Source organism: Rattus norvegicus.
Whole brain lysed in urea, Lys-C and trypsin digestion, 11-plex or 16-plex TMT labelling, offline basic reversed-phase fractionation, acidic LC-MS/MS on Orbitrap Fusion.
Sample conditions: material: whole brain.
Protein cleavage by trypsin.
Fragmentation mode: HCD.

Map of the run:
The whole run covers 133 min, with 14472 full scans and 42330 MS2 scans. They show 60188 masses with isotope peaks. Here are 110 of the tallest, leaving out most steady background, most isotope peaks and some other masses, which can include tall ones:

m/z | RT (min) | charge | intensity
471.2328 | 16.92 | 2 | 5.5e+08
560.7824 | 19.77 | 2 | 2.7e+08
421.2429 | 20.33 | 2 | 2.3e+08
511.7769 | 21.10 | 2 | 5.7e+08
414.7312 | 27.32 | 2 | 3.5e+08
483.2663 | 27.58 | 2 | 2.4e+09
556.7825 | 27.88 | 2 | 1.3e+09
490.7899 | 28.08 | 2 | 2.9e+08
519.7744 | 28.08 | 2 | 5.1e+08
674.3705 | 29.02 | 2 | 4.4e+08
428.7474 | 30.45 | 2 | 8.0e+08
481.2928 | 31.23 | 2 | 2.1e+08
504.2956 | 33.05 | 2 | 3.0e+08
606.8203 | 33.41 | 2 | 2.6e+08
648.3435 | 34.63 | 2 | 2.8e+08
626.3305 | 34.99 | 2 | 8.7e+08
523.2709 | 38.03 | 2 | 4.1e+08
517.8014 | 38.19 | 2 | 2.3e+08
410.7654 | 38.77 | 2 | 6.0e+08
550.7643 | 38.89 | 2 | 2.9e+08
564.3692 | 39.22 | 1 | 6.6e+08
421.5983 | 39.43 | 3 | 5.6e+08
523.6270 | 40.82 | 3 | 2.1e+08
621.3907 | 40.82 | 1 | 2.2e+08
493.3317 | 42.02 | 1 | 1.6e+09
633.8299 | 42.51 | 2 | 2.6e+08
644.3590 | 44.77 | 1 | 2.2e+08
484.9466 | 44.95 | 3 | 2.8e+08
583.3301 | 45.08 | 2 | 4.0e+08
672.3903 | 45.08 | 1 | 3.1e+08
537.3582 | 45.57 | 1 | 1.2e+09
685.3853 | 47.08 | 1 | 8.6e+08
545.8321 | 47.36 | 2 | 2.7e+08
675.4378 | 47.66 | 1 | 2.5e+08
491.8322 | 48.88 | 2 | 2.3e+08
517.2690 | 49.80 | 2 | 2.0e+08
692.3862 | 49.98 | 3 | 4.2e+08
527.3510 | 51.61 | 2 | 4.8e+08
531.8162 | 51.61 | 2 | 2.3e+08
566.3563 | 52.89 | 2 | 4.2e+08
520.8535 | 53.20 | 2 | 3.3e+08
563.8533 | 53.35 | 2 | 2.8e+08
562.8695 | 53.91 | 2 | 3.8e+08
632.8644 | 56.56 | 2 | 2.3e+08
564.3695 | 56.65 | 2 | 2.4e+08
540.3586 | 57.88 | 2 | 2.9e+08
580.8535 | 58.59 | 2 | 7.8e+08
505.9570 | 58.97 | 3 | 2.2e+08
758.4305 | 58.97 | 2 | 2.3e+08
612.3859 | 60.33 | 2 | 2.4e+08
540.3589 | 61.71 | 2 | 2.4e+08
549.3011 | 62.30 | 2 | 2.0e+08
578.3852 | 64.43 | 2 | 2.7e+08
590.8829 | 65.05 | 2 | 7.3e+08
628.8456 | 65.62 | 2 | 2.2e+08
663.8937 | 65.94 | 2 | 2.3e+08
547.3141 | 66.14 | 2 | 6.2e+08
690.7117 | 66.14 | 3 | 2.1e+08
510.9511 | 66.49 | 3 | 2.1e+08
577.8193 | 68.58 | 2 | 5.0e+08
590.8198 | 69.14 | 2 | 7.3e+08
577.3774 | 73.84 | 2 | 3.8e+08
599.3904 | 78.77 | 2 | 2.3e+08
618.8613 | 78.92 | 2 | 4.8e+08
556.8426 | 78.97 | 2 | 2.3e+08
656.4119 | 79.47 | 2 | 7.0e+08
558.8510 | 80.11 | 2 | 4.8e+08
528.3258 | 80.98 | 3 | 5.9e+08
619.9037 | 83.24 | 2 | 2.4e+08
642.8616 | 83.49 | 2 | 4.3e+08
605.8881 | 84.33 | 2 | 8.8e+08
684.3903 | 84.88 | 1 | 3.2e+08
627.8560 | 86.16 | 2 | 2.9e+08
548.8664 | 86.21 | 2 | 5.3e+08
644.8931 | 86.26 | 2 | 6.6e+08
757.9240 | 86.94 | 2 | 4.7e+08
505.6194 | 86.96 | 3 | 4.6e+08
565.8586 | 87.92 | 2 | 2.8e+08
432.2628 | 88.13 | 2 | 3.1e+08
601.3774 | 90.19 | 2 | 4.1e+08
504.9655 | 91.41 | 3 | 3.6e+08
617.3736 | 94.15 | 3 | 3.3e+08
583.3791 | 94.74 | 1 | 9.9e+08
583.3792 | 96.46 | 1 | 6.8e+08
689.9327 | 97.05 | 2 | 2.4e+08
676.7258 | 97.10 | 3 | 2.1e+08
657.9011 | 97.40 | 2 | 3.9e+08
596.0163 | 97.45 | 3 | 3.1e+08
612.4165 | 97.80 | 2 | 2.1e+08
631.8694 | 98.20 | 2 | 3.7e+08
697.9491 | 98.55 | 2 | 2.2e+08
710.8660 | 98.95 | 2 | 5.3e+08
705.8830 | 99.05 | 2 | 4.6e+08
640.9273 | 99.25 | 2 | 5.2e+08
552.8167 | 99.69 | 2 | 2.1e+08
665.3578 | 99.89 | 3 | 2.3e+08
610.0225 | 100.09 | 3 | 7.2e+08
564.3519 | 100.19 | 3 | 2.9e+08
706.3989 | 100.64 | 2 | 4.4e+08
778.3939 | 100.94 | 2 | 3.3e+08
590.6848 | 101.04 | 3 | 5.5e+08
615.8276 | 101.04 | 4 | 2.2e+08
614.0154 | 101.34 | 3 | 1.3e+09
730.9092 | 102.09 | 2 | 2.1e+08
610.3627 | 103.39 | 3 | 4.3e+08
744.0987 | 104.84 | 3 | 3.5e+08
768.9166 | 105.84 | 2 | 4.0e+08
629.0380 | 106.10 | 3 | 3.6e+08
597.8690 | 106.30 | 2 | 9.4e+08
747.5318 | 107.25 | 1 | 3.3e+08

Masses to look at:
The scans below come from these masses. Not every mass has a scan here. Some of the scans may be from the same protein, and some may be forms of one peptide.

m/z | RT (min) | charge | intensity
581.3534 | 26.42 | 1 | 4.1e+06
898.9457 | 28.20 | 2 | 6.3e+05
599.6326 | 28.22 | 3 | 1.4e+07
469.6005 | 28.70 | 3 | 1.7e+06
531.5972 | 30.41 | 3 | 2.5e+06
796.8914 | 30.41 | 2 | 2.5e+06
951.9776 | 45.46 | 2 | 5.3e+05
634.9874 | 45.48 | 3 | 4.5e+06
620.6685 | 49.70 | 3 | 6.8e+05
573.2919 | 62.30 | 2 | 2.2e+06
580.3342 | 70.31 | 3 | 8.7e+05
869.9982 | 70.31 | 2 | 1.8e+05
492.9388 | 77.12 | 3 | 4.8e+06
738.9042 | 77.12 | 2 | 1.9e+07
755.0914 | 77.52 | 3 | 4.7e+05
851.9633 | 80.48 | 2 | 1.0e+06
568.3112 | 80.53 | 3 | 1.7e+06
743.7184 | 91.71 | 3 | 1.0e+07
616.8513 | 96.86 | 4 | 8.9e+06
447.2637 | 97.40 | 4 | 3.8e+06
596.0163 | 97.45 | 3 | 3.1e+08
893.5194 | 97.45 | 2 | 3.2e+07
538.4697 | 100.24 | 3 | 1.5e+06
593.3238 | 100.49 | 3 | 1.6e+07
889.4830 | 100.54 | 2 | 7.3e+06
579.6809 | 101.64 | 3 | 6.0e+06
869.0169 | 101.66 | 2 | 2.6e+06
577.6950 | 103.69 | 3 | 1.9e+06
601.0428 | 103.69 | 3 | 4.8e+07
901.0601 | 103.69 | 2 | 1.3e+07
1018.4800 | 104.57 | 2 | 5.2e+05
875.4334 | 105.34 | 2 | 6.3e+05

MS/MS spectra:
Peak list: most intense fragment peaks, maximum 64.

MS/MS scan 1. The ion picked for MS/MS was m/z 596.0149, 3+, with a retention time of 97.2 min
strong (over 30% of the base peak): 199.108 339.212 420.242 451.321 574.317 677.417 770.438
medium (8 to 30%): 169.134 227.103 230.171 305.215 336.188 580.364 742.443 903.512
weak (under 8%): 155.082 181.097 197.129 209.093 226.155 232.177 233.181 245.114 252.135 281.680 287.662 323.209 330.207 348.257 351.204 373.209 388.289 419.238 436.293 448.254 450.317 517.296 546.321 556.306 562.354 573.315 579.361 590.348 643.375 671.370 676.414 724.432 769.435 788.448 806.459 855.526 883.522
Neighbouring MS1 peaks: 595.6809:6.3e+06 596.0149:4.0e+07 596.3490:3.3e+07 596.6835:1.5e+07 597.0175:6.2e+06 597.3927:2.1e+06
Call: [+304.2071]-DPGPVIPEPEK[+304.2071] [99%]
Assigned peaks:
y1	451.32
y2	580.36
y3	677.42
y3++	339.21
y4	806.46
y5	903.51
b1	420.24
b2	517.30
b3	574.32
b4	671.37
b5	770.44
b6	883.52
y2-H2O	562.35
y2-H2O++	281.68
y3-H2O++	330.21
y4-H2O	788.45
b3-H2O	556.31
a3	546.32
a4	643.38
a5	742.44
a6	855.53
internal PG	155.08
internal PV-CO	169.13
internal PV	197.13
internal PE-CO	199.11
internal PE-H2O	209.09
internal PE	227.10
internal PGP	252.14
internal PGPV	351.20
intact tag	305.22

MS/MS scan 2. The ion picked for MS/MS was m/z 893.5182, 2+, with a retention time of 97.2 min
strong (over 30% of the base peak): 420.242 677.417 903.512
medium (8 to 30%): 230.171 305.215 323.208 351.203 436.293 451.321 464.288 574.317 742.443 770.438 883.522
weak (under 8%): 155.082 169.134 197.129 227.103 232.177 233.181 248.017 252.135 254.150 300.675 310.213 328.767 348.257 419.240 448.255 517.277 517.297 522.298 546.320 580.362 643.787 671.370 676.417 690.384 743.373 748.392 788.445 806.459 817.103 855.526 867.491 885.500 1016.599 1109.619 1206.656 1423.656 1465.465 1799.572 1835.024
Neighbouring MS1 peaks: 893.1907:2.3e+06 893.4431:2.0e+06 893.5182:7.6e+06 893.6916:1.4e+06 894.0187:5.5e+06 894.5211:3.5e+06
The same neutral mass as scan 1, in a different charge state and at about the same time. Shared peaks include that scan's b4, b5, b6, y1, y2, y3, y4 and y5.
Call: [+304.2071]-DPGPVIPEPEK[+304.2071] [99%]
Assigned peaks:
y1	451.32
y2	580.36
y3	677.42
y4	806.46
y5	903.51
y6	1016.60
b1	420.24
b2	517.30
b3	574.32
b4	671.37
b5	770.44
b6	883.52
b8	1109.62
y4-H2O	788.45
y5-H2O	885.50
a3	546.32
a5	742.44
a6	855.53
internal PG	155.08
internal PV-CO	169.13
internal PV	197.13
internal PE	227.10
internal PGP	252.14
internal GPV	254.15
internal PVI	310.21
internal PGPV	351.20
internal PGPVI	464.29
intact tag	305.22

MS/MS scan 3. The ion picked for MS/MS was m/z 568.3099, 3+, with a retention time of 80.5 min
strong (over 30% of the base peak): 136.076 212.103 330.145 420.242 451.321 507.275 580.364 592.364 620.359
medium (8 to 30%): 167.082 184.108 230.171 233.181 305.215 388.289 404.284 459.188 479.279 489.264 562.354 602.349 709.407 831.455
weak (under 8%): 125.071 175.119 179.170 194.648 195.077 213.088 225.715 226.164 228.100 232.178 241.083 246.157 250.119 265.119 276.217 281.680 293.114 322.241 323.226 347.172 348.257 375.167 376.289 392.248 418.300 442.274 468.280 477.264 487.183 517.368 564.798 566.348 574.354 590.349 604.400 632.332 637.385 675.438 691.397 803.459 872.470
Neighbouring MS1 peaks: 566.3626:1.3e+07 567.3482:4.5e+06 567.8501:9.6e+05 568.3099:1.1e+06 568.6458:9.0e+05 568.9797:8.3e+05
Call: [+304.2071]-DSLPNYEEK[+304.2071] [99%]
Assigned peaks:
y1	451.32
y1++	226.16
y2	580.36
y3	709.41
y4	872.47
b1	420.24
b2	507.28
b3	620.36
b5	831.46
y2-H2O	562.35
y2-H2O++	281.68
y3-H2O	691.40
b2-H2O	489.26
b3-H2O	602.35
a1	392.25
a2	479.28
a3	592.36
a5	803.46
internal PN-CO	184.11
internal PN	212.10
internal YE-CO	265.12
internal YE	293.11
internal PNY	375.17
Y immonium	136.08
intact tag	305.22

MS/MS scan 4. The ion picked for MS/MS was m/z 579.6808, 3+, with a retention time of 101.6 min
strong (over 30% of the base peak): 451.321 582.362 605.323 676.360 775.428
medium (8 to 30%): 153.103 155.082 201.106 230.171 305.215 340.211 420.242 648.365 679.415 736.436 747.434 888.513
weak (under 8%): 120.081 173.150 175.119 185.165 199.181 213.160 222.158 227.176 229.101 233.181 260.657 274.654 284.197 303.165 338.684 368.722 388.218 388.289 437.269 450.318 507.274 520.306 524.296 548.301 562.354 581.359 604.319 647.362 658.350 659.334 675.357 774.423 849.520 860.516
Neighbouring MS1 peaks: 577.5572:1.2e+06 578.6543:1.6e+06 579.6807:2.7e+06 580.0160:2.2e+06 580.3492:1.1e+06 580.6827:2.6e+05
Call: [+304.2071]-DQGAVLLGPMK[+304.2071] [99%]
Assigned peaks:
y1	451.32
y2	582.36
y3	679.42
y3++	340.21
y4	736.44
y4++	368.72
y5	849.52
b1	420.24
b2	548.30
b3	605.32
b4	676.36
b5	775.43
b6	888.51
b4-H2O	658.35
b4-NH3	659.33
a2	520.31
a4	648.37
a5	747.43
a6	860.52
internal GP	155.08
internal VL-CO	185.17
internal LL-CO	199.18
internal PM-CO	201.11
internal VL	213.16
internal LL	227.18
internal PM	229.10
internal AVL	284.20
intact tag	305.22

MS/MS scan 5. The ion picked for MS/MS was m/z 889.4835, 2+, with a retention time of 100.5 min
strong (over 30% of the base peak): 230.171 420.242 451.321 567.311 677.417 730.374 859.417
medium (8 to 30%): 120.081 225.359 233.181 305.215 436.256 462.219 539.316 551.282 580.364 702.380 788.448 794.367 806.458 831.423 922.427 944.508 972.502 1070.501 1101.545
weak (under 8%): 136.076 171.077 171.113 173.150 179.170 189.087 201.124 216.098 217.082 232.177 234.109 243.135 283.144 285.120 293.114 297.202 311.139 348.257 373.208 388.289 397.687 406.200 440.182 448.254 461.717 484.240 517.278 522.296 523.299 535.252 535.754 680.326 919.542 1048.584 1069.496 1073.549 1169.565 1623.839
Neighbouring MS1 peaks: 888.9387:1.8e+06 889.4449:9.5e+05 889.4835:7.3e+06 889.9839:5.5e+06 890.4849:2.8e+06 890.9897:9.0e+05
Call: [+304.2071]-DFYELEPEK[+304.2071] [99%]
Assigned peaks:
y1	451.32
y2	580.36
y3	677.42
y4	806.46
y5	919.54
y6	1048.58
b1	420.24
b2	567.31
b3	730.37
b4	859.42
b5	972.50
b6	1101.55
y4-H2O	788.45
a2	539.32
a3	702.38
a4	831.42
a5	944.51
a6	1073.55
internal EL	243.14
internal FY-CO	283.14
internal YE	293.11
internal FY	311.14
internal YEL	406.20
internal FYE	440.18
F immonium	120.08
Y immonium	136.08
intact tag	305.22

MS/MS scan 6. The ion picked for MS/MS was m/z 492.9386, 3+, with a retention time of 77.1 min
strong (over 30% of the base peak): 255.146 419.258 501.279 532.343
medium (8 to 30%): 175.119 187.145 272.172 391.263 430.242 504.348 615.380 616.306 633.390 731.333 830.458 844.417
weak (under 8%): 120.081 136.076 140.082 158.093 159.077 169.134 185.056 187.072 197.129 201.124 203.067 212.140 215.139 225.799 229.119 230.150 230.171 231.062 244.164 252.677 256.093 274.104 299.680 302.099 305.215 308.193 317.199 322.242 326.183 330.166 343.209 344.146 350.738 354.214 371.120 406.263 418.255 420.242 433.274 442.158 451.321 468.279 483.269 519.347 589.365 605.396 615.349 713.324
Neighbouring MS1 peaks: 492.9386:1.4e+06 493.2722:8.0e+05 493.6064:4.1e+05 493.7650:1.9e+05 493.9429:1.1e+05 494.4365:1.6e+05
Call: [+304.2071]-NITLDDASAPR [99%]
Assigned peaks:
y1	175.12
y2	272.17
y3	343.21
y4	430.24
y5	501.28
y6	616.31
y7	731.33
y8	844.42
b1	419.26
b2	532.34
b3	633.39
y1-NH3	158.09
y2-NH3	255.15
y3-NH3	326.18
y5-H2O	483.27
y7-H2O	713.32
b3-H2O	615.38
a1	391.26
a2	504.35
a3	605.40
internal AS	159.08
internal DA	187.07
internal IT-CO	187.15
internal IT-H2O	197.13
internal LD-CO	201.12
internal DD-CO	203.07
internal IT	215.14
internal LD	229.12
internal DD	231.06
internal DAS-H2O	256.09
internal DAS	274.10
internal DDA	302.10
internal TLD	330.17
internal LDD	344.15
intact tag	305.22

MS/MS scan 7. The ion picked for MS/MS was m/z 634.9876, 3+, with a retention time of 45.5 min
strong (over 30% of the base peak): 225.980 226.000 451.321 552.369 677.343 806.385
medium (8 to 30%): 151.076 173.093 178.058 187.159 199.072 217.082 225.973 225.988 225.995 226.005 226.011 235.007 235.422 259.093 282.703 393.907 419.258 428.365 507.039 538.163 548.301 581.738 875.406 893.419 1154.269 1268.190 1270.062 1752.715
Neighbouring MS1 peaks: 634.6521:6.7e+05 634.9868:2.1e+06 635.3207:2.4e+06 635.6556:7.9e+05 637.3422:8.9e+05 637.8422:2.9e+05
Call: [+304.2071]-NEEESEEAETK[+304.2071] [99%]
Assigned peaks:
y1	451.32
y2	552.37
b1	419.26
b2	548.30
b3	677.34
b4	806.39
b5	893.42
b5-H2O	875.41
internal ES-H2O	199.07
internal ES	217.08
internal EE	259.09

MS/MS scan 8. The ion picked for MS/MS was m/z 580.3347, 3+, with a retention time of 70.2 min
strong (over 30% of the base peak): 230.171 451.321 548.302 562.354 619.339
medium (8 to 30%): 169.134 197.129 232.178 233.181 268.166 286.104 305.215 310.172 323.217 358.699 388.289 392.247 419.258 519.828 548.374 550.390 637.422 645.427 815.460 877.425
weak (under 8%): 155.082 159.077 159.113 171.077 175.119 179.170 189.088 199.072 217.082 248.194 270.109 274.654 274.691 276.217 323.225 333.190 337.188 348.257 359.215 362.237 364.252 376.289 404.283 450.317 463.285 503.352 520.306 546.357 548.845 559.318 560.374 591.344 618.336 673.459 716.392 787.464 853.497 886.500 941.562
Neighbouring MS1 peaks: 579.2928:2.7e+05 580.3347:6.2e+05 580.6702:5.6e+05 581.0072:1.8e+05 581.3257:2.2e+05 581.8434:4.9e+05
Call: [+304.2071]-NEAPVASESVK[+304.2071] [99%]
Assigned peaks:
y1	451.32
y2	550.39
y3	637.42
y5	853.50
b1	419.26
b2	548.30
b3	619.34
b4	716.39
b5	815.46
b6	886.50
a2	520.31
a3	591.34
a5	787.46
internal AS	159.08
internal PV-CO	169.13
internal SE-CO	189.09
internal PV	197.13
internal SE-H2O	199.07
internal SE	217.08
internal APV	268.17
intact tag	305.22

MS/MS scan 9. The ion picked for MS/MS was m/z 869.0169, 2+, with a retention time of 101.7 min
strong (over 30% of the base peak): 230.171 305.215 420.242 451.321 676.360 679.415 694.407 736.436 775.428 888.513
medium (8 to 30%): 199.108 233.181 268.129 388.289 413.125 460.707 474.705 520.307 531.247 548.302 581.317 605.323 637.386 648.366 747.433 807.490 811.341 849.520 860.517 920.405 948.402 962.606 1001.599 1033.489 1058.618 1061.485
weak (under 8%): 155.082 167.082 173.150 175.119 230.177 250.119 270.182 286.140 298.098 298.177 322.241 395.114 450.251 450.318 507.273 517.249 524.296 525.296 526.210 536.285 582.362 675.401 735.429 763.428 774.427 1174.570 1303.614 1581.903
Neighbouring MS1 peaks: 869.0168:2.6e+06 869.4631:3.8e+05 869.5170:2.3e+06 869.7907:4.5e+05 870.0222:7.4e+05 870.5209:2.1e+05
Same neutral mass as scan 4, at another charge and at about the same time. The peaks in common include scan 4's b4, b5, b6, y1, y2, y3, y4 and y5.
Call: [+304.2071]-DQGAVLLGPMK[+304.2071] [99%]
Assigned peaks:
y1	451.32
y2	582.36
y3	679.42
y4	736.44
y5	849.52
y6	962.61
b1	420.24
b2	548.30
b3	605.32
b4	676.36
b5	775.43
b6	888.51
b7	1001.60
b8	1058.62
a2	520.31
a4	648.37
a5	747.43
a6	860.52
internal GP	155.08
intact tag	305.22

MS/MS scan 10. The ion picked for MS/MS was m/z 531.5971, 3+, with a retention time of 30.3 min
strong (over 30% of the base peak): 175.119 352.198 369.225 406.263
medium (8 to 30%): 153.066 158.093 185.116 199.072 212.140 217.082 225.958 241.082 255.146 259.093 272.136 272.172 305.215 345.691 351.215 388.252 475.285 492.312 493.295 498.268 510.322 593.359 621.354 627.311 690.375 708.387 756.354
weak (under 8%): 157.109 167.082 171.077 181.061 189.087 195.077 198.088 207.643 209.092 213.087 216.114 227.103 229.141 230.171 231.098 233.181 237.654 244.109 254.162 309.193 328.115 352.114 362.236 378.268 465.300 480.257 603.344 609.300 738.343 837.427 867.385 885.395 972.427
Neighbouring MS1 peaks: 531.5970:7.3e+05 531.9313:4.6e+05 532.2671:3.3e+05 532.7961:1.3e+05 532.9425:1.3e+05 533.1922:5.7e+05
Call: [+304.2071]-TSQSEEEEPPR [99%]
Assigned peaks:
y1	175.12
y2	272.17
y3	369.23
y3++	185.12
y4	498.27
y5	627.31
y6	756.35
y7	885.40
y8	972.43
b1	406.26
b2	493.30
b3	621.35
b4	708.39
b5	837.43
y1-H2O	157.11
y1-NH3	158.09
y2-H2O	254.16
y2-NH3	255.15
y3-H2O	351.22
y3-NH3	352.20
y4-H2O	480.26
y5-H2O	609.30
y6-H2O	738.34
y7-H2O	867.39
b2-H2O	475.29
b3-H2O	603.34
b4-H2O	690.38
a1	378.27
a2	465.30
a3	593.36
internal SE-CO	189.09
internal SE-H2O	199.07
internal EP-H2O	209.09
internal SE	217.08
internal EP	227.10
internal EE-CO	231.10
internal EE-H2O	241.08
internal EE	259.09
intact tag	305.22

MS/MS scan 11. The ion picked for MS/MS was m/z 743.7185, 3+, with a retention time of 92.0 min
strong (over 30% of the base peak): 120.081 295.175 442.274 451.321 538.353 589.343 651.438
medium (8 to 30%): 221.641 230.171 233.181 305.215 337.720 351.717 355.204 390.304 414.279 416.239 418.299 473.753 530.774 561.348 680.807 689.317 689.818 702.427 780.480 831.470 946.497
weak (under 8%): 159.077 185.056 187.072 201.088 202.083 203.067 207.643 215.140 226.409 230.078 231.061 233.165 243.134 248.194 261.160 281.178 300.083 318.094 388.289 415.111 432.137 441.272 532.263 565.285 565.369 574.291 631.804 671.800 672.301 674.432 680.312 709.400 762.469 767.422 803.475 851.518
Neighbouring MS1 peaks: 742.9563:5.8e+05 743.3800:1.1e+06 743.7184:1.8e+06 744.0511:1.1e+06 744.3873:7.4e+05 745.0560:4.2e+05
Call: [+304.2071]-HFLEDNSDDAELSK[+304.2071] via the M+1 peak [90%]
Assigned peaks:
y1	451.32
y2	538.35
y3	651.44
y4	780.48
y5	851.52
b1	442.27
b1++	221.64
b2	589.34
b2++	295.18
b3	702.43
b3++	351.72
b4	831.47
b4++	416.24
b5	946.50
b5++	473.75
b6++	530.77
b7++	574.29
b8++	631.80
b9++	689.32
y4-H2O	762.47
b7-H2O++	565.29
b9-H2O++	680.31
b9-NH3++	680.81
a1	414.28
a2	561.35
a3	674.43
a4	803.48
internal DA-CO	159.08
internal SD-H2O	185.06
internal DA	187.07
internal AE	201.09
internal NS	202.08
internal SD	203.07
internal LE-CO	215.14
internal DN	230.08
internal DD	231.06
internal FL-CO	233.17
internal LE	243.13
internal FL	261.16
internal SDD-H2O	300.08
internal SDD	318.09
internal DNSD	432.14
F immonium	120.08
intact tag	305.22
b9++ 13C	689.82

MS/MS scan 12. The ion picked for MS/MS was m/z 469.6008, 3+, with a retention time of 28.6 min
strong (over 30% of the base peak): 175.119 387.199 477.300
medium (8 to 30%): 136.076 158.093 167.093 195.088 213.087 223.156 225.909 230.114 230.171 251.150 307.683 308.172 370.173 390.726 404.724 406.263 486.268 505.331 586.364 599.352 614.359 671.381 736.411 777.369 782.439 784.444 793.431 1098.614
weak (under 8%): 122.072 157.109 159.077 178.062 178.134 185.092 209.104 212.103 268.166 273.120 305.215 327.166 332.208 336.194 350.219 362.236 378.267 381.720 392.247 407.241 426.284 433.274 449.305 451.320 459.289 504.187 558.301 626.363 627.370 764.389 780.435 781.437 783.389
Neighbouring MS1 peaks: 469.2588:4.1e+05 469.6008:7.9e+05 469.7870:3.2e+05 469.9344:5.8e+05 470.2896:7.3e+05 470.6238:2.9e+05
Call: [+304.2071]-TAHGHLVPDR [99%]
Assigned peaks:
y1	175.12
y3	387.20
y4	486.27
y5	599.35
y6	736.41
y7	793.43
b1	406.26
b2	477.30
b3	614.36
b3++	307.68
b4	671.38
b4++	336.19
b5++	404.72
y1-H2O	157.11
y1-NH3	158.09
y2-NH3	273.12
y3-NH3	370.17
b2-H2O	459.29
a1	378.27
a2	449.31
a3	586.36
internal HG-CO	167.09
internal PD-CO	185.09
internal HG	195.09
internal AH	209.10
internal PD	213.09
internal HL-CO	223.16
internal HL	251.15
internal GHL	308.17
internal HLV	350.22
internal GHLV	407.24
intact tag	305.22

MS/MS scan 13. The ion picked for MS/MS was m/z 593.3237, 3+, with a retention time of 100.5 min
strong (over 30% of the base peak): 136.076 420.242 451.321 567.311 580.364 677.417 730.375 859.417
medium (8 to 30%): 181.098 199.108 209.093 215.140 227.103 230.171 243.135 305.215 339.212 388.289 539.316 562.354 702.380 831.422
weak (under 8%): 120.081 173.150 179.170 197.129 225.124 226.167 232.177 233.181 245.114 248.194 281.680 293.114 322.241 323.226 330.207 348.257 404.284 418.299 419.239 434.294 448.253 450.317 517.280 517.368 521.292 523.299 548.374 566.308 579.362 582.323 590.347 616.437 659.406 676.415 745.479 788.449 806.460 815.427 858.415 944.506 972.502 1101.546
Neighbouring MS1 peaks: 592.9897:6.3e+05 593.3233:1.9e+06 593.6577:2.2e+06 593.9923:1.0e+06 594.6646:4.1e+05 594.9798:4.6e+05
Same neutral mass as scan 5, at another charge and at about the same time. Recurring here: that scan's b3, b4, b5, b6, y1, y2, y3 and y4.
Call: [+304.2071]-DFYELEPEK[+304.2071] [99%]
Assigned peaks:
y1	451.32
y1++	226.17
y2	580.36
y3	677.42
y3++	339.21
y4	806.46
b1	420.24
b2	567.31
b3	730.38
b4	859.42
b5	972.50
b6	1101.55
y1-NH3	434.29
y2-H2O	562.35
y2-H2O++	281.68
y3-H2O	659.41
y3-H2O++	330.21
y4-H2O	788.45
a2	539.32
a3	702.38
a4	831.42
a5	944.51
internal EP-CO	199.11
internal EP-H2O	209.09
internal EL-CO	215.14
internal EL-H2O	225.12
internal EP	227.10
internal EL	243.14
internal YE	293.11
F immonium	120.08
Y immonium	136.08
intact tag	305.22

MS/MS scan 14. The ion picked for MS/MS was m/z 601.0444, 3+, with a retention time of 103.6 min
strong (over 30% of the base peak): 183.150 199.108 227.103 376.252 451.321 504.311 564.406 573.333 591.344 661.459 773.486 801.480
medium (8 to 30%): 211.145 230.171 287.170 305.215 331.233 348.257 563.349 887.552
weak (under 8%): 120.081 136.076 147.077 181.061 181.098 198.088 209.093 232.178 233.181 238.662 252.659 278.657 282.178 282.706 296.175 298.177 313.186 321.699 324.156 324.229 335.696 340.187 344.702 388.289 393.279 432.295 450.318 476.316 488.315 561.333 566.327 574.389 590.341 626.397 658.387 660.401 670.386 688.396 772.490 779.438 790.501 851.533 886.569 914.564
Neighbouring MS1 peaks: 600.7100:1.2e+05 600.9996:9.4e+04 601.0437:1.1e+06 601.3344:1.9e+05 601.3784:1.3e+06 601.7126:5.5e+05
Call: [+304.2071]-AQSPLLPEPLK[+304.2071] [99%]
Assigned peaks:
y1	451.32
y2	564.41
y2++	282.71
y3	661.46
y3++	331.23
y4	790.50
y5	887.55
b1	376.25
b2	504.31
b3	591.34
b4	688.40
b5	801.48
b6	914.56
y4-H2O	772.49
b3-H2O	573.33
b4-H2O	670.39
a1	348.26
a2	476.32
a3	563.35
a4	660.40
a5	773.49
a6	886.57
internal PL-CO	183.15
internal PE-CO	199.11
internal PE-H2O	209.09
internal PL	211.15
internal PE	227.10
internal SPL	298.18
internal PEP	324.16
internal PLL	324.23
internal LPE	340.19
intact tag	305.22

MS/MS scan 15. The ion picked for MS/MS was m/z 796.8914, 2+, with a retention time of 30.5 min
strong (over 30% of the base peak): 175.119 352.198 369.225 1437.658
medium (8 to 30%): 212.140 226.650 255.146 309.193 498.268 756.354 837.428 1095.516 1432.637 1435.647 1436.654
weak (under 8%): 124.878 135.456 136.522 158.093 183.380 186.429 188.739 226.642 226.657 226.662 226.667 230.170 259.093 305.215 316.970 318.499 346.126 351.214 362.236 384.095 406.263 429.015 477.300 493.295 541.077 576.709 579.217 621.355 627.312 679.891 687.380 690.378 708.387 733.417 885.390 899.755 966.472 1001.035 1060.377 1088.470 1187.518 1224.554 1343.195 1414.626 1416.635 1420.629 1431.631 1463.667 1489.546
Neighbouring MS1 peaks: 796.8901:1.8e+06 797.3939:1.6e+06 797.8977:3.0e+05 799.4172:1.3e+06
Same neutral mass as scan 10, in a different charge state and at about the same time. Shared peaks include scan 10's b4, b5, y1, y3, y4, y5, y6 and y7.
Call: [+304.2071]-TSQSEEEEPPR [99%]
Assigned peaks:
y1	175.12
y3	369.23
y4	498.27
y5	627.31
y6	756.35
y7	885.39
y10	1187.52
b1	406.26
b2	493.30
b3	621.36
b4	708.39
b5	837.43
b6	966.47
b7	1095.52
b8	1224.55
y1-NH3	158.09
y2-NH3	255.15
y3-H2O	351.21
y3-NH3	352.20
b4-H2O	690.38
internal EE	259.09
internal SEE	346.13
intact tag	305.22

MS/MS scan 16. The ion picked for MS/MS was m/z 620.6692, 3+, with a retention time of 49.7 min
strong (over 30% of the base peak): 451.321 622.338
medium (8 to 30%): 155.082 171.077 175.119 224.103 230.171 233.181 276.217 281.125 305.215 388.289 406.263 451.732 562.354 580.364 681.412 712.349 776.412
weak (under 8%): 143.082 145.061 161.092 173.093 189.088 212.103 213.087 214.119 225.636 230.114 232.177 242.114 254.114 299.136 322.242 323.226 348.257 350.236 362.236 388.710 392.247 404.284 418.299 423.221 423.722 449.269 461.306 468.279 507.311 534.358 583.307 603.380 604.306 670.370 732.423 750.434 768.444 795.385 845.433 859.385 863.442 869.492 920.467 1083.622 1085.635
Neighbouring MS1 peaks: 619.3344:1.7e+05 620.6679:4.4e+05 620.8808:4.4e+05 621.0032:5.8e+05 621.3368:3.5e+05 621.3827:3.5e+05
Call: [+304.2071]-TTDPGSGATSTEK[+304.2071] [99%]
Assigned peaks:
y1	451.32
y2	580.36
y3	681.41
y4	768.44
y5	869.49
b1	406.26
b2	507.31
b3	622.34
b5	776.41
b6	863.44
b7	920.47
y2-H2O	562.35
y4-H2O	750.43
b6-H2O	845.43
internal GS	145.06
internal PG	155.08
internal TS-CO	161.09
internal TS-H2O	171.08
internal AT	173.09
internal TS	189.09
internal GAT-H2O	212.10
internal DP	213.09
internal PGS-H2O	224.10
internal GAT	230.11
internal PGS	242.11
internal PGSG	299.14
intact tag	305.22

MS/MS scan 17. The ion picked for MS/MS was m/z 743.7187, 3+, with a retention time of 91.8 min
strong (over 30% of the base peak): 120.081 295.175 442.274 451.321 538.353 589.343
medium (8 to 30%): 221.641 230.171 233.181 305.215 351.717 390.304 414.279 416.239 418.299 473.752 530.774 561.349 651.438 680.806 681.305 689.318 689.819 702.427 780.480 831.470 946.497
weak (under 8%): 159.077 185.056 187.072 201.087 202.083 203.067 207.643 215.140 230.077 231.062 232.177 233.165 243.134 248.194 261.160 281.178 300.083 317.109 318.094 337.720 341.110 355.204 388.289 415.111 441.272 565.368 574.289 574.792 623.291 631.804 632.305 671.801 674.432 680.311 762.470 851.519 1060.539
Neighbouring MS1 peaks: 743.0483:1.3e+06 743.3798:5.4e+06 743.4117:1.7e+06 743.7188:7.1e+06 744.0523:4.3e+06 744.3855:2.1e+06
Call: [+304.2071]-HFLEDNSDDAELSK[+304.2071] via the M+1 peak [90%]
Assigned peaks:
y1	451.32
y2	538.35
y3	651.44
y4	780.48
y5	851.52
b1	442.27
b1++	221.64
b2	589.34
b2++	295.18
b3	702.43
b3++	351.72
b4	831.47
b4++	416.24
b5	946.50
b5++	473.75
b6	1060.54
b6++	530.77
b7++	574.29
b8++	631.80
b9++	689.32
y4-H2O	762.47
b8-NH3++	623.29
b9-H2O++	680.31
b9-NH3++	680.81
a1	414.28
a2	561.35
a3	674.43
internal DA-CO	159.08
internal SD-H2O	185.06
internal DA	187.07
internal AE	201.09
internal NS	202.08
internal SD	203.07
internal LE-CO	215.14
internal DN	230.08
internal DD	231.06
internal FL-CO	233.17
internal LE	243.13
internal FL	261.16
internal SDD-H2O	300.08
internal DNS	317.11
internal SDD	318.09
F immonium	120.08
intact tag	305.22
b7++ 13C	574.79
b8++ 13C	632.31
b9-NH3++ 13C	681.31
b9++ 13C	689.82

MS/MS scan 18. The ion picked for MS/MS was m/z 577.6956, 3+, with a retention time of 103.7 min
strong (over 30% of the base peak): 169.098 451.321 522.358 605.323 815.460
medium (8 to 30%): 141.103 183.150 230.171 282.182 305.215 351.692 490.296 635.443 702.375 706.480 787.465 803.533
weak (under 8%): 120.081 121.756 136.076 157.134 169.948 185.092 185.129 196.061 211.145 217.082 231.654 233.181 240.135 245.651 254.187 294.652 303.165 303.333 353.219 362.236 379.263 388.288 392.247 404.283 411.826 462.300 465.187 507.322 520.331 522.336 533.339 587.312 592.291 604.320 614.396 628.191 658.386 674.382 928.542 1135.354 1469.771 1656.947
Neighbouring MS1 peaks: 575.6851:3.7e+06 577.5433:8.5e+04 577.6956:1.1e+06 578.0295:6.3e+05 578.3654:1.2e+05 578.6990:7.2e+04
Call: [+304.2071]-GQDPIIPALAK[+304.2071] [99%]
Assigned peaks:
y1	451.32
y2	522.36
y3	635.44
y4	706.48
y5	803.53
b1	362.24
b2	490.30
b3	605.32
b4	702.38
b5	815.46
b6	928.54
b3-H2O	587.31
a2	462.30
a4	674.38
a5	787.47
internal PA-CO	141.10
internal AL-CO	157.13
internal PA	169.10
internal PI-CO	183.15
internal AL	185.13
internal PI	211.15
internal IPA	282.18
internal PALA	353.22
intact tag	305.22

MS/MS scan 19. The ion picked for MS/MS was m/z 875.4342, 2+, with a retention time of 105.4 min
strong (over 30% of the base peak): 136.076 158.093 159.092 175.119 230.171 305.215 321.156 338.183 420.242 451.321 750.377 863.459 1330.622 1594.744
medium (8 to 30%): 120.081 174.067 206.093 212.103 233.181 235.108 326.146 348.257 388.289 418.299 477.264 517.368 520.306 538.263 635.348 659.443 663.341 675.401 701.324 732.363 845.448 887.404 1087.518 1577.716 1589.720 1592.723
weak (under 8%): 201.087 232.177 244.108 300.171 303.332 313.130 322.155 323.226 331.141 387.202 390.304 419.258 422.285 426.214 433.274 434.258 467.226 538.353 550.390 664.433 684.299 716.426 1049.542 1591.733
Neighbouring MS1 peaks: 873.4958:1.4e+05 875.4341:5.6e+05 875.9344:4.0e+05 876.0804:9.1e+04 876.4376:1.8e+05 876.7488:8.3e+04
Call: [+304.2071]-DGWSLWYAEYR [99%]
Assigned peaks:
y1	175.12
y2	338.18
y3	467.23
y4	538.26
y5	701.32
y6	887.40
y8	1087.52
y10	1330.62
b1	420.24
b2	477.26
b3	663.34
b4	750.38
b5	863.46
b6	1049.54
y1-NH3	158.09
y2-NH3	321.16
y5-NH3	684.30
b4-H2O	732.36
b5-H2O	845.45
a3	635.35
internal AE	201.09
internal YA	235.11
internal GW	244.11
internal LW	300.17
internal GWS-H2O	313.13
internal GWS	331.14
internal WSL	387.20
Y immonium	136.08
W immonium	159.09
intact tag	305.22

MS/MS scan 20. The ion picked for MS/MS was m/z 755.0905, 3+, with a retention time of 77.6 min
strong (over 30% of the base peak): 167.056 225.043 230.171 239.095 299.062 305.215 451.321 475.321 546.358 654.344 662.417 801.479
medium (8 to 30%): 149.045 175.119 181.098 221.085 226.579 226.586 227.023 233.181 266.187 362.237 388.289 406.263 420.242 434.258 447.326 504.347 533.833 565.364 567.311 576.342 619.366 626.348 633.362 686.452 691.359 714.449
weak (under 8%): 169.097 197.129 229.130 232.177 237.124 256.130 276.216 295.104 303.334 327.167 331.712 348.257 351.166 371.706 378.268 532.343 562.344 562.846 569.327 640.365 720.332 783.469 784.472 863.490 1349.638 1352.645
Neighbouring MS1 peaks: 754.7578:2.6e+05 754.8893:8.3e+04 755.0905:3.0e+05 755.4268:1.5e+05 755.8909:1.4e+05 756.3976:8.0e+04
Call: [+304.2071]-GIAPASPM[+15.9949]LGNASNPNK[+304.2071] [90%]
Assigned peaks:
y1	451.32
y2	565.36
y3	662.42
y3++	331.71
y5	863.49
b1	362.24
b2	475.32
b3	546.36
b5	714.45
b6	801.48
b6-H2O	783.47
a2	447.33
a5	686.45
internal PAS	256.13
internal APAS	327.17
intact tag	305.22
b6-H2O 13C	784.47

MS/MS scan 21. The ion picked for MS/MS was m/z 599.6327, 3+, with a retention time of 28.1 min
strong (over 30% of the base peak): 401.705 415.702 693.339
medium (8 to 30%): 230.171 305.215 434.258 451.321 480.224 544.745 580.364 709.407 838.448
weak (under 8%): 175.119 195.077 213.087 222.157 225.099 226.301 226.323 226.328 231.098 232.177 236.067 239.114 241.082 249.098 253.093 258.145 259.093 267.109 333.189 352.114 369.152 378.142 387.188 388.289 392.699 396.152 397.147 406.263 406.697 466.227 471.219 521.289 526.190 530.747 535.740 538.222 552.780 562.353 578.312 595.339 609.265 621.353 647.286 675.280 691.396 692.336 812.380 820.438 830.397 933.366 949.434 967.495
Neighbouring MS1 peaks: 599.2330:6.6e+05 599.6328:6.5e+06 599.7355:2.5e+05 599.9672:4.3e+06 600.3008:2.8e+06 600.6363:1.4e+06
Call: [+304.2071]-ESGDHEEEEK[+304.2071] [99%]
Assigned peaks:
y1	451.32
y2	580.36
y3	709.41
y4	838.45
y5	967.50
y6++	552.78
b1	434.26
b2	521.29
b3	578.31
b4	693.34
b5	830.40
b5++	415.70
b6++	480.22
b7++	544.75
b8++	609.27
y2-H2O	562.35
y3-H2O	691.40
y4-H2O	820.44
b5-H2O	812.38
b5-H2O++	406.70
b6-H2O++	471.22
b7-H2O++	535.74
a1	406.26
internal DH-CO	225.10
internal EE-CO	231.10
internal HE-CO	239.11
internal EE-H2O	241.08
internal HE-H2O	249.10
internal DH	253.09
internal EE	259.09
internal HE	267.11
internal HEE-H2O	378.14
internal HEE	396.15
internal SGDH	397.15
intact tag	305.22

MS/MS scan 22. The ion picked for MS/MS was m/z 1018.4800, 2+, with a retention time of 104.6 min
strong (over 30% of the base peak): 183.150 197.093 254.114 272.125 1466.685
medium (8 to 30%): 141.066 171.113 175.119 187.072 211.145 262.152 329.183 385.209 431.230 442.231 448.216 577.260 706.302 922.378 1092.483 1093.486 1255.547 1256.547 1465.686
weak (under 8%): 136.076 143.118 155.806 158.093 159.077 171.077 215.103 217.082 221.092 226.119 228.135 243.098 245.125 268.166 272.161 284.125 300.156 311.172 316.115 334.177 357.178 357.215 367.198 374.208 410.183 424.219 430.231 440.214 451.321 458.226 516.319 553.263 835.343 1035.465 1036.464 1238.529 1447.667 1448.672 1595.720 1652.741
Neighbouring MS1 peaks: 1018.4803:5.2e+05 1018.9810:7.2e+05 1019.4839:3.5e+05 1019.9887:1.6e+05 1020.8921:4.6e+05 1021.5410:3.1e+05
Call: [+42.0106]-ATGLGEPIYGLSEEEGESR [99%]
Assigned peaks:
y1	175.12
y2	262.15
y4	448.22
y5	577.26
y6	706.30
y7	835.34
y8	922.38
y9	1035.47
y10	1092.48
y11	1255.55
y13	1465.69
b2	215.10
b3	272.13
b4	385.21
b5	442.23
y1-NH3	158.09
y2-NH3	245.13
y11-NH3	1238.53
y13-H2O	1447.67
b2-H2O	197.09
b3-H2O	254.11
b4-H2O	367.20
b5-H2O	424.22
b6-H2O	553.26
a4	357.22
internal TG-H2O	141.07
internal GL-CO	143.12
internal TG	159.08
internal GL	171.11
internal PI-CO	183.15
internal GE	187.07
internal PI	211.15
internal SE	217.08
internal YG	221.09
internal GLG	228.14
internal TGL	272.16
internal GEP	284.13
internal LGE	300.16
internal EEG	316.12
internal TGLG	329.18
internal IYG	334.18
internal GLGE	357.18
internal PIY	374.21
internal PIYG	431.23
Y immonium	136.08
y9 13C	1036.46
y10 13C	1093.49

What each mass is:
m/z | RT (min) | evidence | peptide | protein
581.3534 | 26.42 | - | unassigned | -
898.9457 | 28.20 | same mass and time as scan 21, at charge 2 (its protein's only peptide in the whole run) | [+304.2071]-ESGDHEEEEK[+304.2071] | Hdgf (rests on one peptide)
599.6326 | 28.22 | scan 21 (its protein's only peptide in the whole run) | [+304.2071]-ESGDHEEEEK[+304.2071] | Hdgf (rests on one peptide)
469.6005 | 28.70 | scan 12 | [+304.2071]-TAHGHLVPDR | Ryr2
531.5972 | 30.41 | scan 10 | [+304.2071]-TSQSEEEEPPR | Mical3
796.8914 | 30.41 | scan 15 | [+304.2071]-TSQSEEEEPPR | Mical3
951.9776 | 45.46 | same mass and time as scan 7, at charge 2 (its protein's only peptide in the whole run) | [+304.2071]-NEEESEEAETK[+304.2071] | Erich5 (rests on one peptide)
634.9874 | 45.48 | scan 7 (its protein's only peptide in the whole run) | [+304.2071]-NEEESEEAETK[+304.2071] | Erich5 (rests on one peptide)
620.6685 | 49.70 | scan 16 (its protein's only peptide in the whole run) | [+304.2071]-TTDPGSGATSTEK[+304.2071] | Fam210b (rests on one peptide)
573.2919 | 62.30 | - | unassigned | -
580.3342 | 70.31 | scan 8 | [+304.2071]-NEAPVASESVK[+304.2071] | Map6
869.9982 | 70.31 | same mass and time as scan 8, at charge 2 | [+304.2071]-NEAPVASESVK[+304.2071] | Map6
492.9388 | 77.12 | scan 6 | [+304.2071]-NITLDDASAPR | Csde1
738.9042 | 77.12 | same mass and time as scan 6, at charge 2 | [+304.2071]-NITLDDASAPR | Csde1
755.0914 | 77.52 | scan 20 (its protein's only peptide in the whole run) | [+304.2071]-GIAPASPM[+15.9949]LGNASNPNK[+304.2071] | Mark3 (rests on one peptide)
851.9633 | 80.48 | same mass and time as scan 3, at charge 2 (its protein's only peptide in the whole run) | [+304.2071]-DSLPNYEEK[+304.2071] | Adi1 (rests on one peptide)
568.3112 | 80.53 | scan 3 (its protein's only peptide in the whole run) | [+304.2071]-DSLPNYEEK[+304.2071] | Adi1 (rests on one peptide)
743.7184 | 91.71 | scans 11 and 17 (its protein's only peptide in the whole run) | [+304.2071]-HFLEDNSDDAELSK[+304.2071] via the M+1 peak | Septin4 (rests on one peptide)
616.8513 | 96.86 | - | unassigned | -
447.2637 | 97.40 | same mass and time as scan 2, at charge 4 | [+304.2071]-DPGPVIPEPEK[+304.2071] | Map6
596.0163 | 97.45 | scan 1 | [+304.2071]-DPGPVIPEPEK[+304.2071] | Map6
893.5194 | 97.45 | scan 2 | [+304.2071]-DPGPVIPEPEK[+304.2071] | Map6
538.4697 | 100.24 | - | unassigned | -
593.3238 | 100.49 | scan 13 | [+304.2071]-DFYELEPEK[+304.2071] | Pygb
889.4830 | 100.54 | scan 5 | [+304.2071]-DFYELEPEK[+304.2071] | Pygb
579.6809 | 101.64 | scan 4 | [+304.2071]-DQGAVLLGPMK[+304.2071] | Map6
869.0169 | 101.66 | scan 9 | [+304.2071]-DQGAVLLGPMK[+304.2071] | Map6
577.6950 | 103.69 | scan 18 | [+304.2071]-GQDPIIPALAK[+304.2071] | Map6
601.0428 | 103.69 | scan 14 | [+304.2071]-AQSPLLPEPLK[+304.2071] | Map6
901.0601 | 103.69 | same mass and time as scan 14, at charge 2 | [+304.2071]-AQSPLLPEPLK[+304.2071] | Map6
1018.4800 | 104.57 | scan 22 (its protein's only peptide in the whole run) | [+42.0106]-ATGLGEPIYGLSEEEGESR | Nedd4l (rests on one peptide)
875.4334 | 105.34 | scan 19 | [+304.2071]-DGWSLWYAEYR | Eef1g

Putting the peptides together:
- Scans 1, 2, 4, 8, 9, 14 and 18: 5 peptides of Microtubule-associated protein 6 (Map6, Q63560). These scans cover residues 690-700, 734-744, 769-779, 802-812 and 853-863 of its 952 residues.